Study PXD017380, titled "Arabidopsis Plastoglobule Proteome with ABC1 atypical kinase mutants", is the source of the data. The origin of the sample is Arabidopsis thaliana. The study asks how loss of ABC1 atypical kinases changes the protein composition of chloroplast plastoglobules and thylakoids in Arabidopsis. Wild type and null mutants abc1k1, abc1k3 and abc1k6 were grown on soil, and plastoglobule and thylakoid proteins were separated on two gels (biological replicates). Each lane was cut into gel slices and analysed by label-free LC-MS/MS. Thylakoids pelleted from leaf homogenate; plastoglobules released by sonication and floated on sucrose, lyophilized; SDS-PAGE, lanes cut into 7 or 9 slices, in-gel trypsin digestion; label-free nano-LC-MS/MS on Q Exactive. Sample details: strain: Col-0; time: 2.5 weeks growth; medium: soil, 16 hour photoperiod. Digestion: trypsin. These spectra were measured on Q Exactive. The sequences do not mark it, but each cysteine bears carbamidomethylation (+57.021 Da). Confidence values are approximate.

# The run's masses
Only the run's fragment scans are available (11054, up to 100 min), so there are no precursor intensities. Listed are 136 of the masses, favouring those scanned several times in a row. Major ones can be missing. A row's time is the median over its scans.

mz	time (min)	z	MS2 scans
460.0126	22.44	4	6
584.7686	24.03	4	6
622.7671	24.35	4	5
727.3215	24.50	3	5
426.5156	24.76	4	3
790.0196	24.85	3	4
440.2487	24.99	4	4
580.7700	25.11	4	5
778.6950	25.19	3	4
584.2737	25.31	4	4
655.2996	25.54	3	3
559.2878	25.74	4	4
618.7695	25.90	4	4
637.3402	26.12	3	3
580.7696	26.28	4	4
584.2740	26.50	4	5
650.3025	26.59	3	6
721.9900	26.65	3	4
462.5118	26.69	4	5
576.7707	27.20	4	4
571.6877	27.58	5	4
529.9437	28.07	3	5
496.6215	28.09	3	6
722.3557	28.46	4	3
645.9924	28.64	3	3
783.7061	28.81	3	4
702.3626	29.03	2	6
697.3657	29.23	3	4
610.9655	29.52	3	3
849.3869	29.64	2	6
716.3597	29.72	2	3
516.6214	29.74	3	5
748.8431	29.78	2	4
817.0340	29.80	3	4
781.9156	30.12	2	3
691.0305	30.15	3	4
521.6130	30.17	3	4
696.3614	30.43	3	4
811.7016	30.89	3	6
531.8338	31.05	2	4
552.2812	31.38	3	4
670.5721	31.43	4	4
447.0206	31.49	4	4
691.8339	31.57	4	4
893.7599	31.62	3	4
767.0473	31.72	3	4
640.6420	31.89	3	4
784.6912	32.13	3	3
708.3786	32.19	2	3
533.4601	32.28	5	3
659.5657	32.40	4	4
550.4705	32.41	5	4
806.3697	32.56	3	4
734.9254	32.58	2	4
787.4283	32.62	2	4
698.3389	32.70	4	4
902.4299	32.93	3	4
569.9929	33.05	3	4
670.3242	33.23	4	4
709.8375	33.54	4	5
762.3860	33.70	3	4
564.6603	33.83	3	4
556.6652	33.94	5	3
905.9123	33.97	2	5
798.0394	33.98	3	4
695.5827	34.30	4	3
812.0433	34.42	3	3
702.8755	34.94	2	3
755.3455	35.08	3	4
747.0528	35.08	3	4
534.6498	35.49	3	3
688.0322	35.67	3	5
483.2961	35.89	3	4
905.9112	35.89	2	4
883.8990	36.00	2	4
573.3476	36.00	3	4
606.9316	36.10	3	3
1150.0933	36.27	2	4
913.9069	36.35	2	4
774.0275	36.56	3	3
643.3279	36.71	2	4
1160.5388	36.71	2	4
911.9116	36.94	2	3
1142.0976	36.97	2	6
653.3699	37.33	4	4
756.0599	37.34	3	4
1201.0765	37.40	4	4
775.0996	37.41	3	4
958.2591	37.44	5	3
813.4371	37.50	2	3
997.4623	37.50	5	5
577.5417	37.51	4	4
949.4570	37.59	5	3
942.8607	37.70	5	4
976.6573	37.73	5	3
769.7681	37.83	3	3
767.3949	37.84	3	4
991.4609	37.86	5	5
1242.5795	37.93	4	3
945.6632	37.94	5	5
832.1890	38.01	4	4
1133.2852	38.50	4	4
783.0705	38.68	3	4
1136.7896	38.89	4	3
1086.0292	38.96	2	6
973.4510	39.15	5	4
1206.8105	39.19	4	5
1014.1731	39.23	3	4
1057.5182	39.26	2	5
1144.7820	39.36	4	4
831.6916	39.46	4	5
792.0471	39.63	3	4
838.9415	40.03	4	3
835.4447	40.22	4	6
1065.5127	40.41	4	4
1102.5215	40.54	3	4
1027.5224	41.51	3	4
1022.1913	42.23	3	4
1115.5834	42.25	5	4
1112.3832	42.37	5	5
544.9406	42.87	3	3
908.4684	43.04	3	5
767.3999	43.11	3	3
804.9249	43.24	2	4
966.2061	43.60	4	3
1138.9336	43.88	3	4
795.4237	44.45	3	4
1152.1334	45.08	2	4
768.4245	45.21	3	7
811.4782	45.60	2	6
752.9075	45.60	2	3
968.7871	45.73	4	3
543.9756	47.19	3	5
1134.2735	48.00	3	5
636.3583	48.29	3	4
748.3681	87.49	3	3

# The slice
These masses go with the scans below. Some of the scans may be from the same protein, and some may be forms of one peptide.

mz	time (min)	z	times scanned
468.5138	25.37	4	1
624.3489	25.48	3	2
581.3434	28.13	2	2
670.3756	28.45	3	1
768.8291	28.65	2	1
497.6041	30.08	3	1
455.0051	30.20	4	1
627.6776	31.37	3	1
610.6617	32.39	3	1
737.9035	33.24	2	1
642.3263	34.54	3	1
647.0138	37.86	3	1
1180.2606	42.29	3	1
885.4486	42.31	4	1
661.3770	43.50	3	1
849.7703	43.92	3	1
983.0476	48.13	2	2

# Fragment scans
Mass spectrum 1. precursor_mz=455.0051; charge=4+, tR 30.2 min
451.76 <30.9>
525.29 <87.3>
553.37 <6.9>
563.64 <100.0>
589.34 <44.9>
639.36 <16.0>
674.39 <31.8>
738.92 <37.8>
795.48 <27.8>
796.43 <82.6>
Annotated peaks: 451.76 y7(2+), 525.29 y8(2+), 589.34 y9(2+), 674.39 y11(2+), 738.92 y12(2+), 796.43 y13(2+), 563.64 y14(3+)
Candidate: KPDEAVKFLLDTRER
Posterior probability: 99%
Alternatives: none close
Protein: Tetratricopeptide repeat (TPR)-like superfamily protein (At1g78915, F4IBX5)

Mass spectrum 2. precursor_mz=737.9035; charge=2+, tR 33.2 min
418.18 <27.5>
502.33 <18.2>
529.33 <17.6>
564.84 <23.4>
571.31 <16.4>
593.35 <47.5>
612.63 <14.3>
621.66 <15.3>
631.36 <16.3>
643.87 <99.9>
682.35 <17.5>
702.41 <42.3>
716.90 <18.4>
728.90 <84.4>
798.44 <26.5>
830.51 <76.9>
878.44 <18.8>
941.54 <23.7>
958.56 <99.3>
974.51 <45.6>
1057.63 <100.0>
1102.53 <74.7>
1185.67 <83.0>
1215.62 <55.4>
Annotated peaks: 502.33 y4, 631.36 y5, 702.41 y6, 830.51 y7, 958.56 y8, 1057.63 y9, 564.84 y10(2+), 1185.67 y11, 593.35 y11(2+), 643.87 y12(2+), 418.18 b5, 1102.53 b11, 1215.62 b12, 941.54 y8-NH3, 728.90 precursor-H2O(2+)
Candidate: GMTGAVQKAEEILK
Posterior probability: 99%
Alternatives: none close
Protein: Cysteine synthase, mitochondrial (OASC, Q43725)

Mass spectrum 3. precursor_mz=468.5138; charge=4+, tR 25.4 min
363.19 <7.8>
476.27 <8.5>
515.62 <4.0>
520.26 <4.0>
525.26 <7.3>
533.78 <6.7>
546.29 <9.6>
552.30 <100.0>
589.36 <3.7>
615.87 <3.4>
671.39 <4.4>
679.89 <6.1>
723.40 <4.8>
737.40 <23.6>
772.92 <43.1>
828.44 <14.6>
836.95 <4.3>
Annotated peaks: 363.19 y3, 476.27 y4, 589.36 y5, 679.89 y11(2+), 737.40 y12(2+), 772.92 y13(2+), 836.95 y14(2+)
Candidate: VVQADEENRKLILSEK
Posterior probability: 90%
Alternatives: none close
Protein: AT3g23700/MYM9_3 (SRRP1, Q9LK47)

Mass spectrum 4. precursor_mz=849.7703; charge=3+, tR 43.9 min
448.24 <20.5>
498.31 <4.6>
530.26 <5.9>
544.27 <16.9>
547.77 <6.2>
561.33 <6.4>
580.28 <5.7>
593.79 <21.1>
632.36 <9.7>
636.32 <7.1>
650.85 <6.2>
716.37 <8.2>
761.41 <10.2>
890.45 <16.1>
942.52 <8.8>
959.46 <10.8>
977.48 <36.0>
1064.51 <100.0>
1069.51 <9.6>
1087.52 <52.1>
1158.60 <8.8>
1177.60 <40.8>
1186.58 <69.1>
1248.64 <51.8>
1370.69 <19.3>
Annotated peaks: 448.24 y4, 561.33 y5, 632.36 y6, 761.41 y7, 890.45 y8, 977.48 y9, 1064.51 y10, 1177.60 y11, 1248.64 y12, 1087.52 b9, 544.27 b9(2+), 1186.58 b10, 593.79 b10(2+), 1370.69 b12, 959.46 y9-H2O, 1069.51 b9-H2O
Candidate: NLDQKIMDEVIAISSEEAIETAK
Posterior probability: 99%
Alternatives: none close
Protein: Cysteine synthase, mitochondrial (OASC, Q43725)

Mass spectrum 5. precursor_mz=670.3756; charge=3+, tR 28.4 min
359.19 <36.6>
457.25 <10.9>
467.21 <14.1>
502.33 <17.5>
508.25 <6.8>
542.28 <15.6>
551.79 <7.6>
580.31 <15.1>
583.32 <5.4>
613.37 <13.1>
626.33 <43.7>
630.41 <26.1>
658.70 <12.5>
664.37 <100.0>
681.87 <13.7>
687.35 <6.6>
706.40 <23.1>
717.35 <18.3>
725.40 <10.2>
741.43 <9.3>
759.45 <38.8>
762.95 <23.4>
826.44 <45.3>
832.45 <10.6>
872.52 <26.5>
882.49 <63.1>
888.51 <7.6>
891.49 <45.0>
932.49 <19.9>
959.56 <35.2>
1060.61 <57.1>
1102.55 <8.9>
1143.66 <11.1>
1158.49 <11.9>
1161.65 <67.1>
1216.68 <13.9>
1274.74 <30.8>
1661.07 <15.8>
Annotated peaks: 502.33 y5, 759.45 y7, 872.52 y8, 959.56 y9, 1060.61 y10, 1161.65 y11, 1274.74 y12, 706.40 y13(2+), 762.95 y14(2+), 891.49 y16(2+), 613.37 y6-NH3, 741.43 y7-H2O, 882.49 y16-H2O(2+), 580.31 b5-H2O, 359.19 b6-H2O(2+), 932.49 b8-NH3, 664.37 precursor-H2O(3+), 508.25 internal-QEIH
Candidate: QVQEIHLTTSLEQGGIKK
Posterior probability: 99%
Alternatives: none close
Protein: AT3g23700/MYM9_3 (SRRP1, Q9LK47)

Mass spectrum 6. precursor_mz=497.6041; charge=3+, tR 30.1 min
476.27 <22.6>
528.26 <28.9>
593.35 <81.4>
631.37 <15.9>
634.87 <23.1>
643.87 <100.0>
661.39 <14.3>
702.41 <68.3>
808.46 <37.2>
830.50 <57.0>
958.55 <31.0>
Compared with scan 2, the neutral mass is about 16.00 Da heavier. The peaks in common include scan 2's y5, y6, y7, y8, y11(2+) and y12(2+).
Annotated peaks: 631.37 y5, 702.41 y6, 830.50 y7, 958.55 y8, 593.35 y11(2+), 643.87 y12(2+), 634.87 y12-H2O(2+), 476.27 precursor-CH4SO(3+)
Candidate: GM[+15.9949]TGAVQKAEEILK
Posterior probability: 90%
Alternatives: none close
Protein: Cysteine synthase, mitochondrial (OASC, Q43725)

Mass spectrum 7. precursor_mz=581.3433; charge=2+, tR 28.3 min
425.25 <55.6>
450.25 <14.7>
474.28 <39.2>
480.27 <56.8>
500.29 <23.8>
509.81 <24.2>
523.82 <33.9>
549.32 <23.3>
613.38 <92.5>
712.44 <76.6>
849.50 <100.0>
Annotated peaks: 500.29 y4, 613.38 y5, 712.44 y6, 849.50 y7, 425.25 y7(2+), 450.25 b4, 549.32 b5, 474.28 b8(2+), 523.82 b9(2+), 480.27 y8-H2O(2+)
Candidate: ALQHVLERVP
Posterior probability: 99%
Alternatives: none close
Protein: AT3g23700/MYM9_3 (SRRP1, Q9LK47)

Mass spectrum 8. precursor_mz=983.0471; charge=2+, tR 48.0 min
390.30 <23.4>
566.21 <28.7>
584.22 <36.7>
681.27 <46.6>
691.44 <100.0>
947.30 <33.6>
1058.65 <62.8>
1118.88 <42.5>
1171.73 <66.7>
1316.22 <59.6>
Annotated peaks: 1058.65 y9, 1171.73 y10, 691.44 y12(2+), 584.22 b5, 681.27 b6, 566.21 b5-H2O
Candidate: [-17.0265]-QLEDDPLLETLDKVILK
Posterior probability: 90%
Alternatives: none close
Protein: AT3g23700/MYM9_3 (SRRP1, Q9LK47)

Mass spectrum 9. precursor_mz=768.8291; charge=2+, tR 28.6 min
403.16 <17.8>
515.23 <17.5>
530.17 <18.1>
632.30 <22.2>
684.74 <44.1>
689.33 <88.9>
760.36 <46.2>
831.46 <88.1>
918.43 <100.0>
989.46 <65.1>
Annotated peaks: 632.30 y5, 689.33 y6, 760.36 y7, 918.43 y9, 989.46 y10, 530.17 b5-H2O
Candidate: DTSDEASAAGPSDWK
Posterior probability: 90%
Alternatives: none close
Protein: AT3g23700/MYM9_3 (SRRP1, Q9LK47)

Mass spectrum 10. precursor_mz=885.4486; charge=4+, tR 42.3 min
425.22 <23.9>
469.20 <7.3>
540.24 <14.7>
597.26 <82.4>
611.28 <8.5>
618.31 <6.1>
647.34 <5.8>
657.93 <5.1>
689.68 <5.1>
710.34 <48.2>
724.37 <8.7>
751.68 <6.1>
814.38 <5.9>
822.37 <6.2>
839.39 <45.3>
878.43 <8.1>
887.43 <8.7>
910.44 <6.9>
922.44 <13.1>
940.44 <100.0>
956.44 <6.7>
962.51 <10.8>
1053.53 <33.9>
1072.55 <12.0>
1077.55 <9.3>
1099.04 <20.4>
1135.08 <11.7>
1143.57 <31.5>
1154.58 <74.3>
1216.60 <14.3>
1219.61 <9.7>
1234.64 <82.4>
Annotated peaks: 425.22 y3, 540.24 y4, 597.26 y5, 710.34 y6, 839.39 y7, 940.44 y8, 1053.53 y9, 1154.58 y10, 647.34 b5, 962.51 b8, 1234.64 b11, 887.43 b16(2+), 1072.55 b20(2+), 1143.57 b22(2+), 822.37 y7-NH3, 922.44 y8-H2O, 618.31 y11-H2O(2+), 878.43 b16-H2O(2+), 1099.04 b21-H2O(2+), 611.28 internal-PQDQAA
Candidate: LKEFETTLNGTPQDQAALEGAAVTLTELGDYSR
Posterior probability: 90%
Alternatives: none close
Protein: Tetratricopeptide repeat (TPR)-like superfamily protein (At1g78915, F4IBX5)

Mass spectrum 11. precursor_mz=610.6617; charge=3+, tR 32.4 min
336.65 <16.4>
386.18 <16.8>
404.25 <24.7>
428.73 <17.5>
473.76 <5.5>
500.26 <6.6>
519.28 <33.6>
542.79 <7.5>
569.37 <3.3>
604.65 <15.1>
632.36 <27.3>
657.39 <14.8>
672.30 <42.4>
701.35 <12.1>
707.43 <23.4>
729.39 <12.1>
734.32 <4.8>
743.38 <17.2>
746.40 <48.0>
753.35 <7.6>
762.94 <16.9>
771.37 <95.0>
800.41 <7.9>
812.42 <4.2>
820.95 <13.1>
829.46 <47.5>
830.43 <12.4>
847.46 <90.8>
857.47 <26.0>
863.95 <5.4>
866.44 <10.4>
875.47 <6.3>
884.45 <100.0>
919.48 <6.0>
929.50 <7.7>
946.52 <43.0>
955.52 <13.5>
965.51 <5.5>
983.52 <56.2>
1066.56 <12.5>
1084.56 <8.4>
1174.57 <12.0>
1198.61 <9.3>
Annotated peaks: 404.25 y3, 519.28 y4, 632.36 y5, 746.40 y6, 847.46 y7, 946.52 y8, 473.76 y8(2+), 707.43 y12(2+), 829.46 y14(2+), 672.30 b6, 336.65 b6(2+), 771.37 b7, 386.18 b7(2+), 884.45 b8, 983.52 b9, 1084.56 b10, 542.79 b10(2+), 1198.61 b11, 729.39 y6-NH3, 830.43 y7-NH3, 929.50 y8-NH3, 762.94 y13-H2O(2+), 820.95 y14-NH3(2+), 753.35 b7-H2O, 866.44 b8-H2O, 965.51 b9-H2O, 1066.56 b10-H2O, 743.38 a7, 604.65 precursor-H2O(3+)
Candidate: DGDEVRVIVTNIDKEK
Posterior probability: 99%
Alternatives: none close
Protein: AT3g23700/MYM9_3 (SRRP1, Q9LK47)

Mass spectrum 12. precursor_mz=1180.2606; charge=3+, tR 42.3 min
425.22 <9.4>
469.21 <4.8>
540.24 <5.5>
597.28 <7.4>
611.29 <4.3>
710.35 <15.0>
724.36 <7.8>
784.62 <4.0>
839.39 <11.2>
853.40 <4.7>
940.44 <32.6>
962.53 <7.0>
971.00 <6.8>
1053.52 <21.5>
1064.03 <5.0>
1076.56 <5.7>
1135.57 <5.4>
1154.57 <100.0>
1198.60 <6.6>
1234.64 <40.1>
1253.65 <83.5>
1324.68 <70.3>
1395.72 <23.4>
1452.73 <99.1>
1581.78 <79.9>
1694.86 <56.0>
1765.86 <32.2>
The same neutral mass as scan 10, at another charge and at about the same time. Recurring here: scan 10's b11, y4, y6, y7, y8, y9 and y10.
Annotated peaks: 540.24 y4, 710.35 y6, 839.39 y7, 940.44 y8, 1053.52 y9, 1154.57 y10, 1253.65 y11, 1324.68 y12, 1395.72 y13, 1452.73 y14, 1581.78 y15, 1694.86 y16, 425.22 b7(2+), 1076.56 b9, 1234.64 b11
Candidate: LKEFETTLNGTPQDQAALEGAAVTLTELGDYSR
Posterior probability: 99%
Alternatives: none close
Protein: Tetratricopeptide repeat (TPR)-like superfamily protein (At1g78915, F4IBX5)

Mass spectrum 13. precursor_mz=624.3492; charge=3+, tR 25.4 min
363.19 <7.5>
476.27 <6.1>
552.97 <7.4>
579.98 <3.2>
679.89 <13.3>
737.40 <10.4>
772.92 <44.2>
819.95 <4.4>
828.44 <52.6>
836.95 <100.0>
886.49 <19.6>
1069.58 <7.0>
The same neutral mass as scan 3, in a different charge state and at about the same time. Shared peaks include that scan's y3, y4, y11(2+), y12(2+), y13(2+) and y14(2+).
Annotated peaks: 363.19 y3, 476.27 y4, 679.89 y11(2+), 737.40 y12(2+), 772.92 y13(2+), 836.95 y14(2+), 886.49 y15(2+), 828.44 y14-NH3(2+)
Candidate: VVQADEENRKLILSEK
Posterior probability: 90%
Alternatives: none close
Protein: AT3g23700/MYM9_3 (SRRP1, Q9LK47)

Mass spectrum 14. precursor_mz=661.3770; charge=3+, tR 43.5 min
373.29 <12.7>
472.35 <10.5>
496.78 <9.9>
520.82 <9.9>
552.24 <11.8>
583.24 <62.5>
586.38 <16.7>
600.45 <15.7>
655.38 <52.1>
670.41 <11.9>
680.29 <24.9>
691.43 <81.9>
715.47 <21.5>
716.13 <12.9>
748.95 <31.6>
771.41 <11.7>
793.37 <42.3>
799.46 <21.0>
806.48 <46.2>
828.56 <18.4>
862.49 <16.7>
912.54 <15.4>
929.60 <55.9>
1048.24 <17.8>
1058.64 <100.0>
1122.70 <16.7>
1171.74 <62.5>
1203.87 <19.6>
Against scan 8, the neutral mass is about 17.03 Da heavier. The peaks in common include that scan's y9, y10 and y12(2+).
Annotated peaks: 373.29 y3, 472.35 y4, 600.45 y5, 715.47 y6, 828.56 y7, 929.60 y8, 1058.64 y9, 1171.74 y10, 586.38 y10(2+), 691.43 y12(2+), 748.95 y13(2+), 806.48 y14(2+), 520.82 y9-H2O(2+), 862.49 y15-NH3(2+), 583.24 b5-H2O, 680.29 b6-H2O, 793.37 b7-H2O, 655.38 precursor-H2O(3+)
Candidate: QLEDDPLLETLDKVILK
Posterior probability: 99%
Alternatives: none close
Protein: AT3g23700/MYM9_3 (SRRP1, Q9LK47)

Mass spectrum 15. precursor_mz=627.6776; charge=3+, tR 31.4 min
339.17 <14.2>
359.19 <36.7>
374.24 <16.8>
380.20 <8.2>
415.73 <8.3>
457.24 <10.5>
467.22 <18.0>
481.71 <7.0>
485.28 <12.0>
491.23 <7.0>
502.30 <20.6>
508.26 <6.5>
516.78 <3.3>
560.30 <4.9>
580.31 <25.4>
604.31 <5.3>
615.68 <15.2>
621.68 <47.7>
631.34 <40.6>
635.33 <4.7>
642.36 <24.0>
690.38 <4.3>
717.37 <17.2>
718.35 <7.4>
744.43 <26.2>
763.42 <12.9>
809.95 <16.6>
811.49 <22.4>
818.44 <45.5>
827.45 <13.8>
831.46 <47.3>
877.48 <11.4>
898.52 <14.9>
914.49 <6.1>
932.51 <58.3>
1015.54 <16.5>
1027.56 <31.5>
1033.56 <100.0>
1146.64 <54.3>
Relative to scan 5, the neutral mass is about 128.09 Da lighter. Moved by the same mass: that scan's y5 to 374.24 (y4 here), y7 to 631.34 (y6 here), y8 to 744.43 (y7 here), y9 to 831.46 (y8 here), y10 to 932.51 (y9 here).
Annotated peaks: 374.24 y4, 502.30 y5, 631.34 y6, 744.43 y7, 831.46 y8, 932.51 y9, 1033.56 y10, 1146.64 y11, 642.36 y12(2+), 763.42 y14(2+), 827.45 y15(2+), 485.28 y5-NH3, 914.49 y9-H2O, 1015.54 y10-H2O, 690.38 y13-NH3(2+), 818.44 y15-H2O(2+), 467.22 b4-H2O, 580.31 b5-H2O, 717.37 b6-H2O, 718.35 b6-NH3, 359.19 b6-H2O(2+), 415.73 b7-H2O(2+), 516.78 b9-H2O(2+), 560.30 b10-H2O(2+), 621.68 precursor-H2O(3+), 380.20 internal-EIH
Candidate: QVQEIHLTTSLEQGGIK
Posterior probability: 99%
Alternatives: none close
Protein: AT3g23700/MYM9_3 (SRRP1, Q9LK47)

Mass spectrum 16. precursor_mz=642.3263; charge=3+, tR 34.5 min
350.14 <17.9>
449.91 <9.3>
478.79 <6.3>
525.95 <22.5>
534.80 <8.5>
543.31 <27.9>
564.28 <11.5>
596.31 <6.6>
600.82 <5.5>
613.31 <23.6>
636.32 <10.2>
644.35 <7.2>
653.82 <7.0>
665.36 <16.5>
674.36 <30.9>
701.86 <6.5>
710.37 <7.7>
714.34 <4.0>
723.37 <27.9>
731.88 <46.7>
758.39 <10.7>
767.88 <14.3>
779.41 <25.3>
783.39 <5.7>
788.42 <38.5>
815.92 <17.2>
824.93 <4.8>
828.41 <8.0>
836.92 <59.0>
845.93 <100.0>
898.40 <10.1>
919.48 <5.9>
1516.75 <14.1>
Annotated peaks: 478.79 y7(2+), 543.31 y8(2+), 600.82 y9(2+), 674.36 y10(2+), 731.88 y11(2+), 788.42 y12(2+), 525.95 y12(3+), 845.93 y13(2+), 919.48 y14(2+), 613.31 y14(3+), 350.14 b3, 534.80 y8-NH3(2+), 665.36 y10-H2O(2+), 723.37 y11-NH3(2+), 779.41 y12-H2O(2+), 836.92 y13-H2O(2+), 636.32 precursor-H2O(3+)
Candidate: SFDIDFDERLENIRR
Posterior probability: 99%
Alternatives: none close
Protein: Tetratricopeptide repeat (TPR)-like superfamily protein (At1g78915, F4IBX5)

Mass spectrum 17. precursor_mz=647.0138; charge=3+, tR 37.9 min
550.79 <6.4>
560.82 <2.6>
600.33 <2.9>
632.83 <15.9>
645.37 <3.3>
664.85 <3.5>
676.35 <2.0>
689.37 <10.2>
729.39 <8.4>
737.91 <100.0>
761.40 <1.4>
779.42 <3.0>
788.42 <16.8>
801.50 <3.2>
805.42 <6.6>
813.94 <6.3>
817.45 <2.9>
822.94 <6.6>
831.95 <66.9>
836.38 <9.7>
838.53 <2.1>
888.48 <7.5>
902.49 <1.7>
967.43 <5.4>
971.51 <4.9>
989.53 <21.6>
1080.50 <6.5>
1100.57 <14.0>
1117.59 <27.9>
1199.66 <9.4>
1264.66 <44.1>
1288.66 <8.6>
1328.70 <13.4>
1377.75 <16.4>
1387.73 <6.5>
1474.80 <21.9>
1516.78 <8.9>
Annotated peaks: 902.49 y7, 989.53 y8, 1117.59 y9, 1264.66 y10, 632.83 y10(2+), 1377.75 y11, 689.37 y11(2+), 1474.80 y12, 737.91 y12(2+), 788.42 y13(2+), 831.95 y14(2+), 888.48 y15(2+), 971.51 y8-H2O, 1100.57 y9-NH3, 550.79 y9-NH3(2+), 729.39 y12-NH3(2+), 779.42 y13-H2O(2+), 822.94 y14-H2O(2+)
Candidate: YLSTPLFQSIREEVEK
Posterior probability: 99%
Alternatives: none close
Protein: Cysteine synthase, mitochondrial (OASC, Q43725)

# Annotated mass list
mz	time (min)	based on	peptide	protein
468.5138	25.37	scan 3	VVQADEENRKLILSEK	SRRP1
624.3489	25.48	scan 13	VVQADEENRKLILSEK	SRRP1
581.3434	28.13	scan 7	ALQHVLERVP	SRRP1
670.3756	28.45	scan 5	QVQEIHLTTSLEQGGIKK	SRRP1
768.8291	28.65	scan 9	DTSDEASAAGPSDWK	SRRP1
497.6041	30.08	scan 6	GM[+15.9949]TGAVQKAEEILK	OASC
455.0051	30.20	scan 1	KPDEAVKFLLDTRER	Tetratricopeptide repeat (TPR)-like superfamily protein (F4IBX5)
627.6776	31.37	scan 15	QVQEIHLTTSLEQGGIK	SRRP1
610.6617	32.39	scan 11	DGDEVRVIVTNIDKEK	SRRP1
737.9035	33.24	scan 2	GMTGAVQKAEEILK	OASC
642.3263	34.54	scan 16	SFDIDFDERLENIRR	Tetratricopeptide repeat (TPR)-like superfamily protein (F4IBX5)
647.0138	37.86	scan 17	YLSTPLFQSIREEVEK	OASC
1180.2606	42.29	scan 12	LKEFETTLNGTPQDQAALEGAAVTLTELGDYSR	Tetratricopeptide repeat (TPR)-like superfamily protein (F4IBX5)
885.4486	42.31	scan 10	LKEFETTLNGTPQDQAALEGAAVTLTELGDYSR	Tetratricopeptide repeat (TPR)-like superfamily protein (F4IBX5)
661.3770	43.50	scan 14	QLEDDPLLETLDKVILK	SRRP1
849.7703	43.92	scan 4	NLDQKIMDEVIAISSEEAIETAK	OASC
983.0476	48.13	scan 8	[-17.0265]-QLEDDPLLETLDKVILK	SRRP1

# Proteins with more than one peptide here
- Scans 1, 10, 12 and 16: 3 peptides of Tetratricopeptide repeat (TPR)-like superfamily protein (At1g78915, F4IBX5). These scans cover residues 75-89, 194-226 and 292-306 of its 405 residues.
- Scans 2, 4, 6 and 17: 3 peptides of Cysteine synthase, mitochondrial (OASC, Q43725). These scans cover residues 232-245, 342-364 and 410-425 of its 430 residues.
- Scans 3, 5, 7, 8, 9, 11, 13, 14 and 15: 7 peptides of AT3g23700/MYM9_3 (SRRP1, Q9LK47). These scans cover residues 84-98, 167-182, 247-262, 271-287 and 365-392 of its 392 residues.